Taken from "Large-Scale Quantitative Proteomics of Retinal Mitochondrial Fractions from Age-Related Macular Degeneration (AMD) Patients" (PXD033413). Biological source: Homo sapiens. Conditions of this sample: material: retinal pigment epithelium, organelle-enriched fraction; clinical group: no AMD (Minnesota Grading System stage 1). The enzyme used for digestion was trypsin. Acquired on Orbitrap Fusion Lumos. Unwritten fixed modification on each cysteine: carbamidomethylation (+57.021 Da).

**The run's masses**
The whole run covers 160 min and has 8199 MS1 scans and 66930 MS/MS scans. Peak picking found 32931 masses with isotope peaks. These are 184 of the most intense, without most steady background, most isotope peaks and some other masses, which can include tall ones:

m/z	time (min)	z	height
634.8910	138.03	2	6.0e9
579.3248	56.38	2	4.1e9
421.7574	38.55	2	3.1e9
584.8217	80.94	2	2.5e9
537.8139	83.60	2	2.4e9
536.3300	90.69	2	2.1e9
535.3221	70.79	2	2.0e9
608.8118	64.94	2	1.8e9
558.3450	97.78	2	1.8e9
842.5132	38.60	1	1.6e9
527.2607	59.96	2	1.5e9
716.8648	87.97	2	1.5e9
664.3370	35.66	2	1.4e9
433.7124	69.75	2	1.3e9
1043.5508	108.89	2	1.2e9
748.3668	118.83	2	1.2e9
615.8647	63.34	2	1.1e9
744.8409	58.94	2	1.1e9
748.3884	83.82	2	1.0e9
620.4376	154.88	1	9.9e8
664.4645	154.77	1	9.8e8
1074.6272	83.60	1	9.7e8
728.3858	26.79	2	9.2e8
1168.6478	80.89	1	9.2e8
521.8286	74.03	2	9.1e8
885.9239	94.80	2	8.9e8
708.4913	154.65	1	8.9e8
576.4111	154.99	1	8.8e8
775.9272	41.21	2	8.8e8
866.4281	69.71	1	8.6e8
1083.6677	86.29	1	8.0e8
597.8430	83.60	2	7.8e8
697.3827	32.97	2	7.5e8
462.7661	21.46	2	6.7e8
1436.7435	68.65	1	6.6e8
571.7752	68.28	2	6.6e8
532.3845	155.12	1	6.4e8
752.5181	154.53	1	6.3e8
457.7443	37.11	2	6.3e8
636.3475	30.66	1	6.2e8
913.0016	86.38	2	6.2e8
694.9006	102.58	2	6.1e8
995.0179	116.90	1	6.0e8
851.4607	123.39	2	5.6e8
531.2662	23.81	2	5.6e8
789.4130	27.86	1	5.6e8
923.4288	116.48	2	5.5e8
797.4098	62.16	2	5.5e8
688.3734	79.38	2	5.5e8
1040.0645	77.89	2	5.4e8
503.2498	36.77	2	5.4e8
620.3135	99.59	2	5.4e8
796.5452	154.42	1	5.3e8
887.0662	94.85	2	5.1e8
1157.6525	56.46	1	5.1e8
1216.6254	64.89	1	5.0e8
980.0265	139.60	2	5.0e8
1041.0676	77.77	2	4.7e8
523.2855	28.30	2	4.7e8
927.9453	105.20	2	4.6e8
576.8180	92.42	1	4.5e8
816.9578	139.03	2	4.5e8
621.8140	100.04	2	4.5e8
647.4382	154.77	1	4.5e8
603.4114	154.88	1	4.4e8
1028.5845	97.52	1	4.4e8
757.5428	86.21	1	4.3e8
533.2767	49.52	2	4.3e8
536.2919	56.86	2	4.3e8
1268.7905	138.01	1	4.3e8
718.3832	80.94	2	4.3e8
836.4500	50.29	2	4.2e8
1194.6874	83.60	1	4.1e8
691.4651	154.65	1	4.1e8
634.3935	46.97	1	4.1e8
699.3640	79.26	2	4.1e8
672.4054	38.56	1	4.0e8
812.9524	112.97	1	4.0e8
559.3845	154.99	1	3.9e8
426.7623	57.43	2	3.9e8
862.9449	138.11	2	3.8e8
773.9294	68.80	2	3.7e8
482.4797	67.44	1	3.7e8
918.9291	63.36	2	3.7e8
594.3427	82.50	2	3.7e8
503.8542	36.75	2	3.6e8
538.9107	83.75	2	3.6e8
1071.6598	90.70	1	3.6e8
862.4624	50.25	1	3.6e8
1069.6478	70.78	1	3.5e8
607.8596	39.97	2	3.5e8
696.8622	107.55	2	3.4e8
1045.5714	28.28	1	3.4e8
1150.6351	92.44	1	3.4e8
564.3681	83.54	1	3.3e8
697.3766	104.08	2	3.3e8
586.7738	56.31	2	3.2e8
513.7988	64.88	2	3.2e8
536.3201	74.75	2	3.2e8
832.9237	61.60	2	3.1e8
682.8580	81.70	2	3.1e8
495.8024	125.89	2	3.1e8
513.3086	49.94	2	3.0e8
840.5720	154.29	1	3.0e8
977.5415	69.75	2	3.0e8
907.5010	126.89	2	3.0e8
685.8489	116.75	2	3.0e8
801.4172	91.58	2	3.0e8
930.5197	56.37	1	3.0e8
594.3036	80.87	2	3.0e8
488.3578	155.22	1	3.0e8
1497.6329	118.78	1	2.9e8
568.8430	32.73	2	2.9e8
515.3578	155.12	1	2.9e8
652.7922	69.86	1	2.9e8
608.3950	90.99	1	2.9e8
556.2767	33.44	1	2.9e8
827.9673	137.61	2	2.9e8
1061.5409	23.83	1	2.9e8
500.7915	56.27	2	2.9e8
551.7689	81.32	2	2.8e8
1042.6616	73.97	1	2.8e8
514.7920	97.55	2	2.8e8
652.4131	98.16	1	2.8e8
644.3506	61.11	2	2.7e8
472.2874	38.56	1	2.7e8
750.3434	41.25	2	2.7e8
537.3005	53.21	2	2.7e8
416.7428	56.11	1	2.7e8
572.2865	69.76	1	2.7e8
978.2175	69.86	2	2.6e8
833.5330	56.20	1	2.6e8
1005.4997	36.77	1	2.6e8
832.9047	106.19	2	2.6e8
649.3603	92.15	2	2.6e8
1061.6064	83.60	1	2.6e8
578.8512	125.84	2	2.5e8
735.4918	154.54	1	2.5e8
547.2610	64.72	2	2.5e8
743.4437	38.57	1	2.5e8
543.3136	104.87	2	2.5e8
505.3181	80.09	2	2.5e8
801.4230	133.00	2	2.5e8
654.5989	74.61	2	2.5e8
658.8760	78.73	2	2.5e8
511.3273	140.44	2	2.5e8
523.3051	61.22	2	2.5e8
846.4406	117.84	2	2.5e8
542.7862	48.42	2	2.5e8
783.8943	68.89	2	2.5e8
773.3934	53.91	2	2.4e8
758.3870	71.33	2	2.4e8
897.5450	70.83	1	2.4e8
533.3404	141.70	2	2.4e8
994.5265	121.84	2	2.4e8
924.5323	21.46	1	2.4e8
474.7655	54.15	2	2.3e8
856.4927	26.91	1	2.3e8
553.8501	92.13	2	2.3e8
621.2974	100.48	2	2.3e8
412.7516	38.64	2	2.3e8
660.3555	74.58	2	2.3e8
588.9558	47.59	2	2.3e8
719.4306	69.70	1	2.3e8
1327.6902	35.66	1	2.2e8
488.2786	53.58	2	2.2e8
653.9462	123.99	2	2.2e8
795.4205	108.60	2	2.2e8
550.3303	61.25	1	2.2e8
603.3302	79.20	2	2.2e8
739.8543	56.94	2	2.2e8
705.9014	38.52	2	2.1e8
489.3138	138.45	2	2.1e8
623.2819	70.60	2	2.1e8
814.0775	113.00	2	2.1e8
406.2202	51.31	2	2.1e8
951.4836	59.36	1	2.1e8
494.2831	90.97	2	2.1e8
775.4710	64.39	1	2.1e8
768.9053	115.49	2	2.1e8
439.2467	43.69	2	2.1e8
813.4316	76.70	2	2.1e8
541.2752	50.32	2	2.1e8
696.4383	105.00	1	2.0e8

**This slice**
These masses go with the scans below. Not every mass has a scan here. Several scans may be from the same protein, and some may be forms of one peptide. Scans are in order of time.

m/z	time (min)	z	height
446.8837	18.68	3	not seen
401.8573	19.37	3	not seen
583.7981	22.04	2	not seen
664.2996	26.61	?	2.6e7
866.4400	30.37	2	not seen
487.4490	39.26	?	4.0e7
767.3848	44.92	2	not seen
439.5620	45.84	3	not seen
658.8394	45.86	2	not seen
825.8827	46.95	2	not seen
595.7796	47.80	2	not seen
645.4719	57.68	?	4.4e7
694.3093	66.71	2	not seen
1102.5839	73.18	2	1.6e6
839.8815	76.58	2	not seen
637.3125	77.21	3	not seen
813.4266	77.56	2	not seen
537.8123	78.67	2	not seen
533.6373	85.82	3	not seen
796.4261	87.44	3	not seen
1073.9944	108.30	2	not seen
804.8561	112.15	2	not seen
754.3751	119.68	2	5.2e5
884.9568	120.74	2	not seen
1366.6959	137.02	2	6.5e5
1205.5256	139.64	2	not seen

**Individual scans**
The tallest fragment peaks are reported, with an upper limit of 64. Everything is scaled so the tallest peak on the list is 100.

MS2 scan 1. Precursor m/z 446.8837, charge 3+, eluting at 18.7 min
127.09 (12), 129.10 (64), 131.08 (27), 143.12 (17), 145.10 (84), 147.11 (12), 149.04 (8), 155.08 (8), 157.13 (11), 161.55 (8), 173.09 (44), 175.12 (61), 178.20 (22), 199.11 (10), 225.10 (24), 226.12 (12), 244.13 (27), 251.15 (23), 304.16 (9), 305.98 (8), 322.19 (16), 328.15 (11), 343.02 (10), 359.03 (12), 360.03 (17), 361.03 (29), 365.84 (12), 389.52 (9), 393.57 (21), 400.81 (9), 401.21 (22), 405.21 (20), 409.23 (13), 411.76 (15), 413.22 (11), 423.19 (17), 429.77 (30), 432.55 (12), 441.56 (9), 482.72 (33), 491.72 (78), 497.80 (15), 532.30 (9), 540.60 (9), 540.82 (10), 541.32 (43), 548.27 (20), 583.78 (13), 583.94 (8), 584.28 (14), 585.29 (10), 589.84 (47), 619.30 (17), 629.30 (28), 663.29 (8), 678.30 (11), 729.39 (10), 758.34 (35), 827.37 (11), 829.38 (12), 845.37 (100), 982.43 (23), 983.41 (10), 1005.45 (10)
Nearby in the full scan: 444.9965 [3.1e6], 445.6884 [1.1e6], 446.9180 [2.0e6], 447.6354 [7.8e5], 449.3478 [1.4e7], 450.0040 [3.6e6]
Call: TAALHSESHTER (prob. 0.99)
Marked peaks: y(1)+ at 175.12, y(2)+ at 304.16, y(3)+ at 405.21, y(5)+ at 629.30, y(6)+ at 758.34, y(7)+ at 845.37, y(7)++ at 423.19, y(8)+ at 982.43, y(8)++ at 491.72, y(9)++ at 548.27, y(9)+++ at 365.84, y(10)++ at 583.78, y(10)+++ at 389.52, y(11)++ at 619.30, b(2)+ at 173.09, b(3)+ at 244.13, y(7)-H2O+ at 827.37, y(8)-H2O++ at 482.72, b(2)-H2O+ at 155.08, b(3)-H2O+ at 226.12, a(2)+ at 145.10, int. HS at 225.10, int. LH at 251.15, int. ALH at 322.19, y(10)++ iso1 at 584.28

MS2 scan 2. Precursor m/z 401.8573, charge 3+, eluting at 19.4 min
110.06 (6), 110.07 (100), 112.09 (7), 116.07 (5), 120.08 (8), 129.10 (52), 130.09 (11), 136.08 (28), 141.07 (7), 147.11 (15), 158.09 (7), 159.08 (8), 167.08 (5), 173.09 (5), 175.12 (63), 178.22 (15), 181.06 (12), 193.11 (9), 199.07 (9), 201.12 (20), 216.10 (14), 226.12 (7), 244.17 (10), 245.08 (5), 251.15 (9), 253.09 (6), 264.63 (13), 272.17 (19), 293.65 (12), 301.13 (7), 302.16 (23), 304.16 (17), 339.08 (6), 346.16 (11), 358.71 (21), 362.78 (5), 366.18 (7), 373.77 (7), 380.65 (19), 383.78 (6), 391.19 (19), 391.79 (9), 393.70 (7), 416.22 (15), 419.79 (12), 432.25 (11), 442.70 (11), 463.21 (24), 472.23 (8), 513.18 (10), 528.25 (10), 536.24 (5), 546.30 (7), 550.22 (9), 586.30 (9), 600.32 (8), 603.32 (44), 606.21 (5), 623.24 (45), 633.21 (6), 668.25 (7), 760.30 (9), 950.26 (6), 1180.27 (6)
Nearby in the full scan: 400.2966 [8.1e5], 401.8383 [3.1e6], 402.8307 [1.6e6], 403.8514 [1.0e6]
Call: NEEDIGNKER (prob. 0.99)
Marked peaks: y(1)+ at 175.12, y(2)+ at 304.16, y(3)+ at 432.25, y(4)+ at 546.30, y(5)+ at 603.32, y(5)++ at 302.16, y(6)++ at 358.71, y(7)++ at 416.22, y(1)-NH3+ at 158.09, y(5)-NH3++ at 293.65, a(2)+ at 216.10, imm. R-NH3 at 112.09

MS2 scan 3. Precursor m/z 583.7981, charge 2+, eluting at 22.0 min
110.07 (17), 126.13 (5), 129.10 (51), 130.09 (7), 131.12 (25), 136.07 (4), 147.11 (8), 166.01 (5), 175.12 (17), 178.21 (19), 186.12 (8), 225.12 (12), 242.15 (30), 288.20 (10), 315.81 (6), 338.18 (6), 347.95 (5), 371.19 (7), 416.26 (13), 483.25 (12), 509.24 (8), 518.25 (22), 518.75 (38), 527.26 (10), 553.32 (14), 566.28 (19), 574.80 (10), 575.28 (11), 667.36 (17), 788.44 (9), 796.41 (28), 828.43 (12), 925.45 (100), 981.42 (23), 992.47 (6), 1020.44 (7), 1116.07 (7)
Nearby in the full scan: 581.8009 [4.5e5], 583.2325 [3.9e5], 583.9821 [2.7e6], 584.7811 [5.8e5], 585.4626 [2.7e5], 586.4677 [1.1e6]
Call: LQEENHQLR (prob. 0.99)
Marked peaks: y(1)+ at 175.12, y(2)+ at 288.20, y(3)+ at 416.26, y(4)+ at 553.32, y(5)+ at 667.36, y(6)+ at 796.41, y(7)+ at 925.45, y(8)++ at 527.26, b(2)+ at 242.15, b(3)+ at 371.19, b(8)+ at 992.47, y(8)-H2O++ at 518.25, y(8)-NH3++ at 518.75, b(2)-NH3+ at 225.12, precursor-H2O++ at 574.80, precursor-NH3++ at 575.28, imm. H at 110.07

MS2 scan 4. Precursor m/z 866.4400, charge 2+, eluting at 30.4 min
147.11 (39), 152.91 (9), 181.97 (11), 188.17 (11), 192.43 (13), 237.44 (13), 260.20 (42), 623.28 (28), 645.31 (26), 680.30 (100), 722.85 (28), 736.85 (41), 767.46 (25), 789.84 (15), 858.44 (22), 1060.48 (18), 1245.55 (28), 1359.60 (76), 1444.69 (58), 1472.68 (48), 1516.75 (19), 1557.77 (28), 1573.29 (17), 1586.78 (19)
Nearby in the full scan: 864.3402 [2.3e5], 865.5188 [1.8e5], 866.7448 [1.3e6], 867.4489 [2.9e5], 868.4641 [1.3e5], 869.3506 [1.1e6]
Call: SKEEIRDEEENIIK (prob. 0.90)
Marked peaks: y(1)+ at 147.11, y(2)+ at 260.20, y(12)+ at 1516.75, b(7)+ at 858.44, b(10)+ at 1245.55, b(10)++ at 623.28, b(11)+ at 1359.60, b(11)++ at 680.30, b(12)+ at 1472.68, b(12)++ at 736.85, a(12)+ at 1444.69

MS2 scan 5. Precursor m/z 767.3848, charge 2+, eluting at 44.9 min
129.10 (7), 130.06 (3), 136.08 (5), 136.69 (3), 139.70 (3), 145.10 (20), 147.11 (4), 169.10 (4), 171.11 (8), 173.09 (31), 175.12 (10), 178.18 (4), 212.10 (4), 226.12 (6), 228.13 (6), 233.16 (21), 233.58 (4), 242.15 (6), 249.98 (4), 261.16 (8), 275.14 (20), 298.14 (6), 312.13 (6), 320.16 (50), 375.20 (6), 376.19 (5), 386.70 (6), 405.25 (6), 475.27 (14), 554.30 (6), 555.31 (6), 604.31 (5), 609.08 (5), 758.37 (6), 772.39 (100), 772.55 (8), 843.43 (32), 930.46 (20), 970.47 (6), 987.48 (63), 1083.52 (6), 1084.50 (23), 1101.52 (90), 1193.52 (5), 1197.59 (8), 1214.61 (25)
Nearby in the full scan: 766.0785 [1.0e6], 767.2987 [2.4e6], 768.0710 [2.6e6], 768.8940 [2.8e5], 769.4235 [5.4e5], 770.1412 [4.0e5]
Call: TAFINGSAPAEVNSR (prob. 0.99)
Marked peaks: y(1)+ at 175.12, y(3)+ at 376.19, y(4)+ at 475.27, y(7)+ at 772.39, y(7)++ at 386.70, y(8)+ at 843.43, y(10)+ at 987.48, y(11)+ at 1101.52, y(12)+ at 1214.61, b(2)+ at 173.09, b(3)+ at 320.16, b(6)+ at 604.31, b(10)+ at 930.46, y(10)-NH3+ at 970.47, y(11)-H2O+ at 1083.52, y(11)-NH3+ at 1084.50, y(12)-NH3+ at 1197.59, a(2)+ at 145.10, precursor-H2O++ at 758.37, int. AP at 169.10, int. IN at 228.13, int. FI-CO at 233.16, int. FI at 261.16, int. PAE at 298.14, int. FIN at 375.20

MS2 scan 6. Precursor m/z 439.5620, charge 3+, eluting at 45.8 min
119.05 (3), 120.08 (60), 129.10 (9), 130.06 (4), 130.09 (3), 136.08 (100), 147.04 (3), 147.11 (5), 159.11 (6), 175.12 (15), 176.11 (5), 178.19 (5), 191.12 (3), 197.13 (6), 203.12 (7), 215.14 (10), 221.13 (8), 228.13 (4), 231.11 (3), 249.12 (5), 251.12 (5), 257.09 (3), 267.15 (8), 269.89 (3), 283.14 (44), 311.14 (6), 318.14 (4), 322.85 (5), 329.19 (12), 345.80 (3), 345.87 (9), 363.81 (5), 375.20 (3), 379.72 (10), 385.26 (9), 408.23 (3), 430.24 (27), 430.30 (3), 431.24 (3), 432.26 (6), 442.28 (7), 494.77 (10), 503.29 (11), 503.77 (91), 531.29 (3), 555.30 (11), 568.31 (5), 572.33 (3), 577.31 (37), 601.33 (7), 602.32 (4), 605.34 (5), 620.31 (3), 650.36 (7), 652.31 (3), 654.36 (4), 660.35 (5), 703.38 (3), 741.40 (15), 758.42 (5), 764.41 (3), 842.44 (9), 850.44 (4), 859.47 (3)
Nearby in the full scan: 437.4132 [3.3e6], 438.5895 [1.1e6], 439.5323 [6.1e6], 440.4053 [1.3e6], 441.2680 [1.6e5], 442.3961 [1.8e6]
Call: YFFTSVSRPGR (prob. 0.99)
Marked peaks: y(1)+ at 175.12, y(3)+ at 329.19, y(5)+ at 572.33, y(7)+ at 758.42, y(7)++ at 379.72, y(8)+ at 859.47, y(8)++ at 430.24, y(9)++ at 503.77, y(10)++ at 577.31, b(2)+ at 311.14, y(5)-NH3+ at 555.30, y(6)-NH3+ at 654.36, y(7)-NH3+ at 741.40, y(8)-NH3+ at 842.44, y(9)-H2O++ at 494.77, y(10)-H2O++ at 568.31, a(2)+ at 283.14, int. FT-CO at 221.13, int. FT-H2O at 231.11, int. FT at 249.12, imm. F at 120.08, imm. Y at 136.08

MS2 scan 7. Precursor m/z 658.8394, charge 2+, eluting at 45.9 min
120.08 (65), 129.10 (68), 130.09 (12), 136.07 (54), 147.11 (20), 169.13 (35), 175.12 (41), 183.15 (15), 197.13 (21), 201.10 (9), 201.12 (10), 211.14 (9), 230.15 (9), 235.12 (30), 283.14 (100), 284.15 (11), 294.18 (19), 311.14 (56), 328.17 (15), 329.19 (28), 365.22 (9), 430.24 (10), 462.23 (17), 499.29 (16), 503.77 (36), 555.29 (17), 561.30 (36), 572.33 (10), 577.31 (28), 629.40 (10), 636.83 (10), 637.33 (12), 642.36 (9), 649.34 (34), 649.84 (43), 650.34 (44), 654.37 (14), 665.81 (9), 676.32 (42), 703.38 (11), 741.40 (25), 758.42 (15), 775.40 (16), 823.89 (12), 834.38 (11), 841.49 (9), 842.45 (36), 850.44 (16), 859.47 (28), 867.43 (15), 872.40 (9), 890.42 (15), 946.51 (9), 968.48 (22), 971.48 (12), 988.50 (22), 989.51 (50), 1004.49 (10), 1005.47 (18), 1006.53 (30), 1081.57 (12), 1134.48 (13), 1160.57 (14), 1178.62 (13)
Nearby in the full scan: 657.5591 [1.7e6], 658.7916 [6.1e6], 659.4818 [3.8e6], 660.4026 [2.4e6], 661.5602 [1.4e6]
The same neutral mass as scan 6, in a different charge state and at about the same time. Shared peaks include scan 6's y(1)+, y(3)+, y(5)+, y(7)+, y(8)+, y(8)++, y(9)++ and y(10)++.
Call: YFFTSVSRPGR (prob. 0.99)
Marked peaks: y(1)+ at 175.12, y(3)+ at 329.19, y(5)+ at 572.33, y(7)+ at 758.42, y(8)+ at 859.47, y(8)++ at 430.24, y(9)+ at 1006.53, y(9)++ at 503.77, y(10)++ at 577.31, b(2)+ at 311.14, b(8)+ at 988.50, y(5)-NH3+ at 555.29, y(6)-NH3+ at 654.37, y(7)-NH3+ at 741.40, y(8)-NH3+ at 842.45, y(9)-NH3+ at 989.51, a(2)+ at 283.14, precursor-H2O++ at 649.84, precursor-NH3++ at 650.34, imm. F at 120.08, imm. Y at 136.07
Probable second peptide in the scan: MPVSTKPVEDDVDVASER, 3+, precursor 658.65. Ions: b(3)+ at 328.17, y(4)+ at 462.23, y(5)+ at 561.30, y(6)+ at 676.32, y(7)+ at 775.40, y(8)+ at 890.42, y(10)+ at 1134.48

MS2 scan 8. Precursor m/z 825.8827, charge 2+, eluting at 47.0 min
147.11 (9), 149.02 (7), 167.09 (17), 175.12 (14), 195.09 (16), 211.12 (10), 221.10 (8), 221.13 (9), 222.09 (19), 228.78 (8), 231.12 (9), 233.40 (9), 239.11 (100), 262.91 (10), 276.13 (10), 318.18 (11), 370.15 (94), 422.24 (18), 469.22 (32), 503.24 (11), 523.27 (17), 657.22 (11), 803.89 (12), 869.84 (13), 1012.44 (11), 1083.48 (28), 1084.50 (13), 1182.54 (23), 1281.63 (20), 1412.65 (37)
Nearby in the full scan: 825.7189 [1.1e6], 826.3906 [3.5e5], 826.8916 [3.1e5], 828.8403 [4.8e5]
Call: THMVVANTMEDFQK (prob. 0.99)
Marked peaks: y(1)+ at 147.11, y(3)+ at 422.24, y(8)+ at 1012.44, y(9)+ at 1083.48, y(10)+ at 1182.54, y(11)+ at 1281.63, y(12)+ at 1412.65, b(2)+ at 239.11, b(3)+ at 370.15, b(4)+ at 469.22, b(2)-H2O+ at 221.10, a(2)+ at 211.12, int. MV at 231.12, int. FQ at 276.13

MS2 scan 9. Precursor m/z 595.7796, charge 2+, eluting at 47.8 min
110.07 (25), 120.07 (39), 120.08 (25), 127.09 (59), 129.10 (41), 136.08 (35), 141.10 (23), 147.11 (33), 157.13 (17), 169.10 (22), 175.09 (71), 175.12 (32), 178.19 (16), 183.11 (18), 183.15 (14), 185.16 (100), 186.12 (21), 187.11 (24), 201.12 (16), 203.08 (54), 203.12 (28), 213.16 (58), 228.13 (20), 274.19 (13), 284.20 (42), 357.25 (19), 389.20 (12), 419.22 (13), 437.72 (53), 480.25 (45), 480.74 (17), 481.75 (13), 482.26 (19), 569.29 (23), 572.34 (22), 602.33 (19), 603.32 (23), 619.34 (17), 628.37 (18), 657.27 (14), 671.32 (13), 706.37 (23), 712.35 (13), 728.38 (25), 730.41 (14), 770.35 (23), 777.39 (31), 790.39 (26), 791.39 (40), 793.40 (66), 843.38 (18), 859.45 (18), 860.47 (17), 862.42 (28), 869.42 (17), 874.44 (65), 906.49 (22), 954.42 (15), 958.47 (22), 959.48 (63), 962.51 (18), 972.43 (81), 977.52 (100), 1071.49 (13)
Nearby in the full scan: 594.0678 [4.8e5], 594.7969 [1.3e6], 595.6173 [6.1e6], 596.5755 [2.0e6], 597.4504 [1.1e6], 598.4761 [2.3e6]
Call: AMLGTHTMEVT (prob. 0.99)
Marked peaks: y(1)+ at 120.07, b(2)+ at 203.08, b(7)+ at 712.35, b(8)+ at 843.38, b(9)+ at 972.43, b(10)+ at 1071.49, y(2)-H2O+ at 201.12, b(9)-H2O+ at 954.42, a(2)+ at 175.09, imm. H at 110.07

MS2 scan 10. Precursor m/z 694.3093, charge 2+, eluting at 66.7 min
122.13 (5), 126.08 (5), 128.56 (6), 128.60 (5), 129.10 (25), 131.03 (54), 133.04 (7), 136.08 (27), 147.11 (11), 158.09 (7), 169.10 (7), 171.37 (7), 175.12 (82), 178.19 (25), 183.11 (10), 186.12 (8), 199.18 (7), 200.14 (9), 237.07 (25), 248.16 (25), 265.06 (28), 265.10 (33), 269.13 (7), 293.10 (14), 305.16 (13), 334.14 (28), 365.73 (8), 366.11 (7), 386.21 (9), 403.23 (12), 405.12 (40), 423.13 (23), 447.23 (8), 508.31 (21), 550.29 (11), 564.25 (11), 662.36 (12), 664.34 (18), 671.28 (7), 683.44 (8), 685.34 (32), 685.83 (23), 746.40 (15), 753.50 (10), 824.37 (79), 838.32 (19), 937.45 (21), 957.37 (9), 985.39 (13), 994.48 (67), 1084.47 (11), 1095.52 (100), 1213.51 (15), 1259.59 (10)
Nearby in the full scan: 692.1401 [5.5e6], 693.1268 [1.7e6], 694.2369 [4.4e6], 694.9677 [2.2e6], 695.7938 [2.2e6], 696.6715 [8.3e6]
Call: no reliable match

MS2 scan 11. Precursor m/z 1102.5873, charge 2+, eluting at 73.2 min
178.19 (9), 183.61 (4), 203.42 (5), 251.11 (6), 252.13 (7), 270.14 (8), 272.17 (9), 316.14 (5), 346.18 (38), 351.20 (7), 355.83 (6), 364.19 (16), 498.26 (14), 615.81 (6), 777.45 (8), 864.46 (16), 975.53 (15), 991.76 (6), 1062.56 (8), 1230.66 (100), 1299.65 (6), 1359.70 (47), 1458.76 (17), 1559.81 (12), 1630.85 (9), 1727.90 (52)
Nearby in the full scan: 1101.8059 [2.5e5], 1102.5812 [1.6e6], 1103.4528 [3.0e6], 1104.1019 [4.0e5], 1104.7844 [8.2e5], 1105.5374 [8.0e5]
Call: LSYLPATVEPASPTPAHSLPR (prob. 0.99)
Marked peaks: y(2)+ at 272.17, y(9)+ at 975.53, y(10)+ at 1062.56, y(12)+ at 1230.66, y(13)+ at 1359.70, y(14)+ at 1458.76, y(15)+ at 1559.81, y(16)+ at 1630.85, y(17)+ at 1727.90, y(17)++ at 864.46, b(3)+ at 364.19, b(3)-H2O+ at 346.18, int. PAT-H2O at 252.13, int. PAT at 270.14, int. PATVE at 498.26

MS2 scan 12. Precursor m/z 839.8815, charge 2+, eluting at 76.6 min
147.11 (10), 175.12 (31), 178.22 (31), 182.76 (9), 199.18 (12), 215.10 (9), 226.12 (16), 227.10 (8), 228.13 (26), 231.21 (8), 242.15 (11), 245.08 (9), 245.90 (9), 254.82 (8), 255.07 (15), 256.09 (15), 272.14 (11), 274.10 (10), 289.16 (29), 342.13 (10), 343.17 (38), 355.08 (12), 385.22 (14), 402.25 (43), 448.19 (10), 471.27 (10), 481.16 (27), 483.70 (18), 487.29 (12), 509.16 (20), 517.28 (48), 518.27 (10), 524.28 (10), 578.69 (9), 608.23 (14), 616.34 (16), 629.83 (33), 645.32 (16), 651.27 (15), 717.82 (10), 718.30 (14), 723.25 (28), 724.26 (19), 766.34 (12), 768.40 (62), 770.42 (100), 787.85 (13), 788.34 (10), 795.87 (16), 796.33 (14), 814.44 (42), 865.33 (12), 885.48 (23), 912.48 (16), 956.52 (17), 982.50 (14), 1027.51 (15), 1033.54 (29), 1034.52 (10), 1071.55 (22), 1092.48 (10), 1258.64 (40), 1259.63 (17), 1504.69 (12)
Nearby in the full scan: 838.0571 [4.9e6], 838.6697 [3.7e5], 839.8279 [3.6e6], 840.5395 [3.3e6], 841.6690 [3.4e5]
Call: LNVEVDAAPTVDLNR + an iron(III) ion in place of three protons (+52.911 Da) (site open) (prob. 0.90)
Marked peaks: y(1)+ at 175.12, y(2)+ at 289.16, y(3)+ at 402.25, y(4)+ at 517.28, y(5)+ at 616.34, y(7)+ at 814.44, y(8)+ at 885.48, y(9)+ at 956.52, y(10)+ at 1071.55, b(2)+ at 228.13, b(4)+ at 509.16, b(5)+ at 608.23, b(6)+ at 723.25, b(8)+ at 865.33, y(2)-NH3+ at 272.14, y(3)-NH3+ at 385.22, y(13)-NH3++ at 717.82, a(4)+ at 481.16

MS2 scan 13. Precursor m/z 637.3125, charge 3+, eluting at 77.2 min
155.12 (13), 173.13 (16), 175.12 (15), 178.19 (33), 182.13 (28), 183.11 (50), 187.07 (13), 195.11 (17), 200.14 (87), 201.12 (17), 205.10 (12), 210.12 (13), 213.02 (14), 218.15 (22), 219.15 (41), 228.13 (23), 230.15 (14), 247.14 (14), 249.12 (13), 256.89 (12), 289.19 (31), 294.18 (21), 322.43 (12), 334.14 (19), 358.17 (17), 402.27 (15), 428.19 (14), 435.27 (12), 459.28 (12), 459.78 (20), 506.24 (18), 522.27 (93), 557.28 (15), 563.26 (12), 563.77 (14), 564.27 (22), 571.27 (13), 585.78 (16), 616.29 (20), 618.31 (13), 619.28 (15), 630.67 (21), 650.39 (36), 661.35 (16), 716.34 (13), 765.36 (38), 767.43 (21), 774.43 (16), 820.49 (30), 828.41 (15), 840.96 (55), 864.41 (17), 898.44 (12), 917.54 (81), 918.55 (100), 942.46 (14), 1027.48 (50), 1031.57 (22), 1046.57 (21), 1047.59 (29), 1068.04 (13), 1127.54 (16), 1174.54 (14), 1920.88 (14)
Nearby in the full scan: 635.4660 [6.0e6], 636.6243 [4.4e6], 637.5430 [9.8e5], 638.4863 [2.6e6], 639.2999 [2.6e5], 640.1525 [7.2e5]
Call: unknown

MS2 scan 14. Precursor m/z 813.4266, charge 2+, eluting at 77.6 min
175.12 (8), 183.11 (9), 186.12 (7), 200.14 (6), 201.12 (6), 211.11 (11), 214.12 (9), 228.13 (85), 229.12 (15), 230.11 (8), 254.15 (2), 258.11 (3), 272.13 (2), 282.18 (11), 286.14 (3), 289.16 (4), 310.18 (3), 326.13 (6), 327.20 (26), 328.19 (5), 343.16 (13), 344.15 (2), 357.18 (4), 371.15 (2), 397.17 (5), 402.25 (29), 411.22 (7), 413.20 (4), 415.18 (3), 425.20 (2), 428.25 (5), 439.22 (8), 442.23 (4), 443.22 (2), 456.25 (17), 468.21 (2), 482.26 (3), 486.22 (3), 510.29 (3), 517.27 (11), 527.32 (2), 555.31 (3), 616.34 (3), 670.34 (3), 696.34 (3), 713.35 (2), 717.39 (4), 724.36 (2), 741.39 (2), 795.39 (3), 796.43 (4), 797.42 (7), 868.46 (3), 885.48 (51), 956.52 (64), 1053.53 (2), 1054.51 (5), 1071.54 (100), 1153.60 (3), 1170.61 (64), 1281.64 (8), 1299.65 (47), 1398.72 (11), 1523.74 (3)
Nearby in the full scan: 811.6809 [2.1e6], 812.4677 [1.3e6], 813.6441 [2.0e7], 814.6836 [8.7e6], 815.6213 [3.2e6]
Against scan 12, the neutral mass is about 52.91 Da lighter. The peaks in common include scan 12's y(1)+, y(2)+, y(3)+, y(4)+, y(5)+, y(8)+, y(9)+ and y(10)+. Shifted by that mass: scan 12's b(4)+ to 456.25, b(5)+ to 555.31, b(6)+ to 670.34.
Call: LNVEVDAAPTVDLNR (prob. 0.99)
Marked peaks: y(1)+ at 175.12, y(2)+ at 289.16, y(3)+ at 402.25, y(4)+ at 517.27, y(5)+ at 616.34, y(6)+ at 717.39, y(8)+ at 885.48, y(9)+ at 956.52, y(10)+ at 1071.54, y(11)+ at 1170.61, y(12)+ at 1299.65, y(13)+ at 1398.72, b(2)+ at 228.13, b(3)+ at 327.20, b(4)+ at 456.25, b(5)+ at 555.31, b(6)+ at 670.34, y(2)-NH3+ at 272.13, y(7)-H2O+ at 796.43, y(7)-NH3+ at 797.42, y(8)-NH3+ at 868.46, y(10)-H2O+ at 1053.53, y(10)-NH3+ at 1054.51, y(12)-H2O+ at 1281.64, b(2)-NH3+ at 211.11, b(3)-NH3+ at 310.18, b(4)-NH3+ at 439.22, b(8)-NH3+ at 795.39, a(2)+ at 200.14, a(4)+ at 428.25, a(5)+ at 527.32, int. TV-H2O at 183.11, int. NV-CO at 186.12, int. TV at 201.12, int. NV at 214.12, int. VE at 229.12, int. DAA at 258.11, int. VDA at 286.14, int. NVE at 343.16, int. VDAA at 357.18, int. PTVD at 413.20, int. EVDA at 415.18, int. NVEV at 442.23

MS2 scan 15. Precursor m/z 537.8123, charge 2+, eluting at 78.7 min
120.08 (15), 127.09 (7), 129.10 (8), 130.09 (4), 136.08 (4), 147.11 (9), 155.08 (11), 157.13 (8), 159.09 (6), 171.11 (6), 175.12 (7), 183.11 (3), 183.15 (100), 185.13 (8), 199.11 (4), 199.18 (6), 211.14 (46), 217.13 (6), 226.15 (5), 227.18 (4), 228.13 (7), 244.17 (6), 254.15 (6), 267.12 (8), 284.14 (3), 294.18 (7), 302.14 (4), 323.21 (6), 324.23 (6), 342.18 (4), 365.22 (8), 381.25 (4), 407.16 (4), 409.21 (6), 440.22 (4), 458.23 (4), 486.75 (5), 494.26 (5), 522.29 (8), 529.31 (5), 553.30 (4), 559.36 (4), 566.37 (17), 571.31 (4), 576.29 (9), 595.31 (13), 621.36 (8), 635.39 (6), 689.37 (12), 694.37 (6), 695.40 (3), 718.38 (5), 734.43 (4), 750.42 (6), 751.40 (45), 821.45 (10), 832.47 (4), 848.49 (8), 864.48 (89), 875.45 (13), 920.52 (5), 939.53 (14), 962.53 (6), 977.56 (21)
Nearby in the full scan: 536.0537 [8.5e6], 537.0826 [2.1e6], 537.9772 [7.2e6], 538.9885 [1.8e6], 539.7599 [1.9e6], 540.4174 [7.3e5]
Call: PILGVTEAFK (prob. 0.99)
Marked peaks: y(1)+ at 147.11, y(2)+ at 294.18, y(3)+ at 365.22, y(4)+ at 494.26, y(5)+ at 595.31, y(6)+ at 694.37, y(7)+ at 751.40, y(8)+ at 864.48, y(9)+ at 977.56, b(2)+ at 211.14, b(3)+ at 324.23, b(4)+ at 381.25, y(1)-H2O+ at 129.10, y(1)-NH3+ at 130.09, a(2)+ at 183.15, int. LG at 171.11, int. IL-CO at 199.18, int. IL at 227.18, int. TEA at 302.14, imm. F at 120.08

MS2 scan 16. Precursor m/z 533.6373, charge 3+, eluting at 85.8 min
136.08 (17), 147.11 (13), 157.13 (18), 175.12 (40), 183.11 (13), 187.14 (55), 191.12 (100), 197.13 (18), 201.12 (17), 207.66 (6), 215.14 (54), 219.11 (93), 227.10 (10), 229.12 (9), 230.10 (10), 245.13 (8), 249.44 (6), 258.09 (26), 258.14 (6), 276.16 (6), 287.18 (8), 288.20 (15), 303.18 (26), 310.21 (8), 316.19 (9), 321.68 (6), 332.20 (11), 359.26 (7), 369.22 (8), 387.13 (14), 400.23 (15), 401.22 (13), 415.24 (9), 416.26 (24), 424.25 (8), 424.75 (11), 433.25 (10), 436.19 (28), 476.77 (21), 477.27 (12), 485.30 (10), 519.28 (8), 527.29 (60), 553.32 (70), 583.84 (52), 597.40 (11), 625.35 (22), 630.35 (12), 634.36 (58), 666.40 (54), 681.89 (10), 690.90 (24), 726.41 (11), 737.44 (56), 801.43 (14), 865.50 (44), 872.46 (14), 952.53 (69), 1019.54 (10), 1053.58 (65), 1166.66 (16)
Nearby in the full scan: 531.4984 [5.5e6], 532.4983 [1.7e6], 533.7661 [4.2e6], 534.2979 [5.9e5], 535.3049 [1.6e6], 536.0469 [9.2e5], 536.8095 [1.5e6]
Call: FALTLTSQALHIQR (prob. 0.99)
Marked peaks: y(1)+ at 175.12, y(2)+ at 303.18, y(3)+ at 416.26, y(4)+ at 553.32, y(5)+ at 666.40, y(6)+ at 737.44, y(6)++ at 369.22, y(7)+ at 865.50, y(8)+ at 952.53, y(8)++ at 476.77, y(9)+ at 1053.58, y(9)++ at 527.29, y(10)+ at 1166.66, y(10)++ at 583.84, y(11)++ at 634.36, y(12)++ at 690.90, y(13)++ at 726.41, b(2)+ at 219.11, b(3)+ at 332.20, b(4)+ at 433.25, y(7)-NH3++ at 424.75, y(11)-H2O++ at 625.35, y(12)-H2O++ at 681.89, b(4)-H2O+ at 415.24, a(2)+ at 191.12, int. LT-CO at 187.14, int. LT-H2O at 197.13, int. LT at 215.14, int. TLT at 316.19

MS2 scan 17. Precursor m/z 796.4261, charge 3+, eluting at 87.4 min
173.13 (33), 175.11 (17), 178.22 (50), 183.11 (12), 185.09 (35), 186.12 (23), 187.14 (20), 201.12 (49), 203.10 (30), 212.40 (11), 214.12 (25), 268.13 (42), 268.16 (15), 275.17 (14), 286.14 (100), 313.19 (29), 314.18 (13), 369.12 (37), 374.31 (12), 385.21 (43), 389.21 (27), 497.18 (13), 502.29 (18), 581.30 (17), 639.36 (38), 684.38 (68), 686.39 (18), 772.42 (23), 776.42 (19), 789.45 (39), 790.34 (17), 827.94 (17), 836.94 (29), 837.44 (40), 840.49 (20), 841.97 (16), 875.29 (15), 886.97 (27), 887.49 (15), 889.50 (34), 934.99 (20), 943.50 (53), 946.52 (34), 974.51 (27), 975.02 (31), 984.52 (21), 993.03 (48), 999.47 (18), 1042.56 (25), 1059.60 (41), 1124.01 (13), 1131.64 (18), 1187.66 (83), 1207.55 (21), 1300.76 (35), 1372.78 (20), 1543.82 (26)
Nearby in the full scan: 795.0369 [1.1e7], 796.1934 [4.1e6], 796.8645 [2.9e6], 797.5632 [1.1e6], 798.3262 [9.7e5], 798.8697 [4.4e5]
Call: TTTVVNVEGDALGAGILHHLNQK (prob. 0.99)
Marked peaks: y(2)+ at 275.17, y(3)+ at 389.21, y(5)+ at 639.36, y(6)+ at 776.42, y(7)+ at 889.50, y(9)+ at 1059.60, y(11)+ at 1187.66, y(12)+ at 1300.76, y(13)++ at 686.39, y(15)+ at 1543.82, y(15)++ at 772.42, y(16)++ at 836.94, y(19)++ at 993.03, y(20)++ at 1042.56, b(2)+ at 203.10, b(5)+ at 502.29, b(19)++ at 943.50, y(16)-H2O++ at 827.94, y(19)-NH3++ at 984.52, b(2)-H2O+ at 185.09, b(3)-H2O+ at 286.14, b(4)-H2O+ at 385.21, b(10)-NH3+ at 999.47, b(19)-NH3++ at 934.99, a(2)+ at 175.11, int. TV-CO at 173.13, int. TV-H2O at 183.11, int. VN-CO at 186.12, int. TV at 201.12, int. VN at 214.12, int. VVN at 313.19

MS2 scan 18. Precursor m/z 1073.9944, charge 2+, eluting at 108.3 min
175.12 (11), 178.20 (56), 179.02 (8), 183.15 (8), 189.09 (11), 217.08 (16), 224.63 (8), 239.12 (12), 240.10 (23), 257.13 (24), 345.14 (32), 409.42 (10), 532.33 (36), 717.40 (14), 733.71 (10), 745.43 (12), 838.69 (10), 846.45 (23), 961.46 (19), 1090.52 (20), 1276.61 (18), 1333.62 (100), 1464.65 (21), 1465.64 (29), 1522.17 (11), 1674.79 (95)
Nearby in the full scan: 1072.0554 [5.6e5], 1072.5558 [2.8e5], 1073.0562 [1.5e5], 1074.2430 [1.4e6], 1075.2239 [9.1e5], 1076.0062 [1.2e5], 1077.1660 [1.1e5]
Call: SEQQPLMGWEDEGQPFIR (prob. 0.99)
Marked peaks: y(1)+ at 175.12, y(4)+ at 532.33, y(6)+ at 717.40, y(7)+ at 846.45, y(8)+ at 961.46, y(9)+ at 1090.52, y(10)+ at 1276.61, y(11)+ at 1333.62, y(12)+ at 1464.65, y(14)+ at 1674.79, b(2)+ at 217.08, b(3)+ at 345.14, a(2)+ at 189.09, int. QQ at 257.13, y(12)+ iso1 at 1465.64

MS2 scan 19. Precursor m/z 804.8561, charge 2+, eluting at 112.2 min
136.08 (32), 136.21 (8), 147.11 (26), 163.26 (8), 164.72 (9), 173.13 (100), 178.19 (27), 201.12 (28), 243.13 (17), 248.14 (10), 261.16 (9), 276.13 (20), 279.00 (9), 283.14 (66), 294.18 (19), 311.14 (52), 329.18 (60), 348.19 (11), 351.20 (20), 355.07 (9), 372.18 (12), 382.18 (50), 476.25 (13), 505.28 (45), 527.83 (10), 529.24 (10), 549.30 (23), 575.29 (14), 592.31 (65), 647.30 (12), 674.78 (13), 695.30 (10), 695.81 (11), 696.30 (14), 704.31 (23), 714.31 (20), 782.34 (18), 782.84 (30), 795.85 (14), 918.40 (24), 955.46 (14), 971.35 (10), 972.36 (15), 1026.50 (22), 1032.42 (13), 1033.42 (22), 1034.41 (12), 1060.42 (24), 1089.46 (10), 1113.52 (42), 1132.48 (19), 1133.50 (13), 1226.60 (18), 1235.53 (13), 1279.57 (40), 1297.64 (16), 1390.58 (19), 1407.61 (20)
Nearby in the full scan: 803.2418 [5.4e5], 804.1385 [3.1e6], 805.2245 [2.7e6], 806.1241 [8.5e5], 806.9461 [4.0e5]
Call: SIQFVDWCPTGFK + an aluminium ion in place of three protons (+23.958 Da) (site open) (prob. 0.90)
Marked peaks: y(1)+ at 147.11, y(2)+ at 294.18, y(3)+ at 351.20, y(5)+ at 549.30, y(8)+ at 1034.41, b(2)+ at 201.12, b(3)+ at 329.18, b(4)+ at 476.25, b(6)+ at 714.31, b(8)+ at 1060.42, y(11)-H2O+ at 1390.58, y(11)-H2O++ at 695.81, b(6)-H2O+ at 696.30, a(2)+ at 173.13, a(8)+ at 1032.42, precursor-H2O++ at 795.85

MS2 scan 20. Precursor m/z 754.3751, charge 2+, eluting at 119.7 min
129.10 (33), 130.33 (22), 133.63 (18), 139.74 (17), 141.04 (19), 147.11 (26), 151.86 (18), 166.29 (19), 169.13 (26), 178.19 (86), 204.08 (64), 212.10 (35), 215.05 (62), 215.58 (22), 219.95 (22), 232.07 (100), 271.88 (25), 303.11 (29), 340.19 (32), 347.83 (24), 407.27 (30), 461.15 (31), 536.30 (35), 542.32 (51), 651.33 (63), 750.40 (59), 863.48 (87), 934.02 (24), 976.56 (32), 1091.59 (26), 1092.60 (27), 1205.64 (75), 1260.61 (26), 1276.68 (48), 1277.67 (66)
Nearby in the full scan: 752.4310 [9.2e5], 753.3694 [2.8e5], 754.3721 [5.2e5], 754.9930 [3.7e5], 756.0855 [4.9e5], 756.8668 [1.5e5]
Call: ACANDLLVDEFLK (prob. 0.99)
Marked peaks: y(1)+ at 147.11, y(3)+ at 407.27, y(4)+ at 536.30, y(5)+ at 651.33, y(6)+ at 750.40, y(7)+ at 863.48, y(8)+ at 976.56, y(9)+ at 1091.59, y(10)+ at 1205.64, y(11)+ at 1276.68, b(2)+ at 232.07, b(3)+ at 303.11, y(1)-H2O+ at 129.10, a(2)+ at 204.08, int. CAND at 461.15, y(9)+ iso1 at 1092.60

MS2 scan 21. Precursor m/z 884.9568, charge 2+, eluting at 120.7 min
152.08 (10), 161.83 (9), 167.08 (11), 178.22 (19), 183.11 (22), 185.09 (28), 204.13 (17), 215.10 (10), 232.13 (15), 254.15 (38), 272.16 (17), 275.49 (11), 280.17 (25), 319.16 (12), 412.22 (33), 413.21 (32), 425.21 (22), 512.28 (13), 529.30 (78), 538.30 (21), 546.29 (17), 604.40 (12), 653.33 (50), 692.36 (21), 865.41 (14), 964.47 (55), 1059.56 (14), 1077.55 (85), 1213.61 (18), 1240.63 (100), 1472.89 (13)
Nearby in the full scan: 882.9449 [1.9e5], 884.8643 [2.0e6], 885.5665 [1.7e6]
Call: SLSHIDPDVLYPSLNV (prob. 0.99)
Marked peaks: y(2)+ at 232.13, y(5)+ at 529.30, y(6)+ at 692.36, b(4)+ at 425.21, b(5)+ at 538.30, b(6)+ at 653.33, b(8)+ at 865.41, b(9)+ at 964.47, b(10)+ at 1077.55, b(11)+ at 1240.63, y(2)-NH3+ at 215.10, y(11)-H2O+ at 1213.61, b(2)-H2O+ at 183.11, b(10)-H2O+ at 1059.56, int. PS-H2O at 167.08, int. PS at 185.09, int. PSLN at 412.22

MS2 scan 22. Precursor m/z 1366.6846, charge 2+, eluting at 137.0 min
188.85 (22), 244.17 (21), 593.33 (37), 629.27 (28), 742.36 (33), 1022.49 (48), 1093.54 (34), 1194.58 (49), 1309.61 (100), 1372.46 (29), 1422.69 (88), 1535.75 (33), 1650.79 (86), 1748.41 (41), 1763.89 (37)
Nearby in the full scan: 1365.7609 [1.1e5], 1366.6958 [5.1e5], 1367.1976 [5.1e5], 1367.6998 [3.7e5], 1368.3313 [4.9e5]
Call: VVLDGEEVQIDILDTAGQEDYAAIR (prob. 0.90)
Marked peaks: y(5)+ at 593.33, y(9)+ at 1022.49, y(10)+ at 1093.54, y(11)+ at 1194.58, y(12)+ at 1309.61, y(13)+ at 1422.69, y(14)+ at 1535.75, y(15)+ at 1650.79, y(16)+ at 1763.89, b(7)+ at 742.36

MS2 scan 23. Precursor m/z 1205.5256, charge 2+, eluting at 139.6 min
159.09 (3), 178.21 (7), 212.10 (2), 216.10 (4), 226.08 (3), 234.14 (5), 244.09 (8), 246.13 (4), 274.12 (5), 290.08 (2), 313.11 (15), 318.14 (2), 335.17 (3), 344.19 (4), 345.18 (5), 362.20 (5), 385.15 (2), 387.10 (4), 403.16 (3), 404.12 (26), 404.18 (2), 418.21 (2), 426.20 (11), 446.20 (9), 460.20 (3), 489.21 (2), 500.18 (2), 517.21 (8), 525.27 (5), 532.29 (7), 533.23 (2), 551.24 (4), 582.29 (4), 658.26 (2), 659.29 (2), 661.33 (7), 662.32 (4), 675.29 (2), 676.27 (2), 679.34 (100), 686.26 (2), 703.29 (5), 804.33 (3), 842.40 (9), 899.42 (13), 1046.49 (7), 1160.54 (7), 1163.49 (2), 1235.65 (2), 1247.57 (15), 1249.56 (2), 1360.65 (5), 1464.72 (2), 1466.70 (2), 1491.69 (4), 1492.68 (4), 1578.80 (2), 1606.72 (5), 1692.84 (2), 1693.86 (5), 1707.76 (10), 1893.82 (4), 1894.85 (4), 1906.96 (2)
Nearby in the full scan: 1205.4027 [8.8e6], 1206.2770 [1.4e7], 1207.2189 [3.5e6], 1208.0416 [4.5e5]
Call: NECLWTDMLSNFGYPGYQSK (prob. 0.99)
Marked peaks: y(2)+ at 234.14, y(3)+ at 362.20, y(4)+ at 525.27, y(5)+ at 582.29, y(6)+ at 679.34, y(7)+ at 842.40, y(8)+ at 899.42, y(9)+ at 1046.49, y(10)+ at 1160.54, y(11)+ at 1247.57, y(12)+ at 1360.65, y(13)+ at 1491.69, y(14)+ at 1606.72, y(15)+ at 1707.76, b(2)+ at 244.09, b(3)+ at 404.12, b(4)+ at 517.21, b(5)+ at 703.29, b(6)+ at 804.33, b(9)+ at 1163.49, y(3)-H2O+ at 344.19, y(3)-NH3+ at 345.18, y(6)-H2O+ at 661.33, b(2)-H2O+ at 226.08, b(3)-NH3+ at 387.10, b(4)-NH3+ at 500.18, b(5)-NH3+ at 686.26, a(2)+ at 216.10, a(4)+ at 489.21, a(5)+ at 675.29, int. CL-CO at 246.13, int. CL at 274.12, int. EC at 290.08, int. GYP at 318.14, int. ECL-H2O at 385.15, int. ECL at 403.16, int. MLSN at 446.20, int. CLW at 460.20, imm. W at 159.09

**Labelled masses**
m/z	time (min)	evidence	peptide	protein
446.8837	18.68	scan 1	TAALHSESHTER	PPFIBP2
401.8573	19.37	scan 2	NEEDIGNKER	RUFY2
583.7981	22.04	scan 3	LQEENHQLR	RUFY2
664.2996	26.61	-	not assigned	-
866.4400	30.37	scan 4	SKEEIRDEEENIIK	DNAJC25
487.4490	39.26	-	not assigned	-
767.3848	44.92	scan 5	TAFINGSAPAEVNSR	SLC24A5
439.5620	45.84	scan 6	YFFTSVSRPGR	HLA-A
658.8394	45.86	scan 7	YFFTSVSRPGR	HLA-A
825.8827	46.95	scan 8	THMVVANTMEDFQK	EPRS1
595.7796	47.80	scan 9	AMLGTHTMEVT	PMEL
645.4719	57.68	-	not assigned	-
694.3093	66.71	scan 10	not assigned	-
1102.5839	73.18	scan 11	LSYLPATVEPASPTPAHSLPR	SPHK2
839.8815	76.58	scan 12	LNVEVDAAPTVDLNR + an iron(III) ion in place of three protons (+52.911 Da) (site open)	-
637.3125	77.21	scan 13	not assigned	-
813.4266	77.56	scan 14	LNVEVDAAPTVDLNR	-
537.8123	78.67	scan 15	PILGVTEAFK	GOT2
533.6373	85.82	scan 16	FALTLTSQALHIQR	SPHK2
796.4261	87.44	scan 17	TTTVVNVEGDALGAGILHHLNQK	SLC1A4
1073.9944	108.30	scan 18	SEQQPLMGWEDEGQPFIR	SLC24A5
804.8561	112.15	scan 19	SIQFVDWCPTGFK with an aluminium ion in place of three protons (+23.958 Da); the site is not settled	TUBA1B (or a close relative)
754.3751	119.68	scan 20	ACANDLLVDEFLK	MAP3K5
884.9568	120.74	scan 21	SLSHIDPDVLYPSLNV	ALG2
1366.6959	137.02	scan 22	VVLDGEEVQIDILDTAGQEDYAAIR	RALA (or a close relative)
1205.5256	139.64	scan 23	NECLWTDMLSNFGYPGYQSK	TIMP3

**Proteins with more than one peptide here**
- Scans 2 and 3: 2 peptides of RUN and FYVE domain-containing protein 2 (RUFY2, Q8WXA3). These scans cover residues 186-195 and 251-259 of its 606 residues.
- Scans 5 and 18: 2 peptides of Sodium/potassium/calcium exchanger 5 (SLC24A5, Q71RS6). These scans cover residues 242-259 and 422-436 of its 500 residues.
- Scans 11 and 16: 2 peptides of Sphingosine kinase 2 (SPHK2, Q9NRA0). These scans cover residues 65-78 and 376-396 of its 654 residues.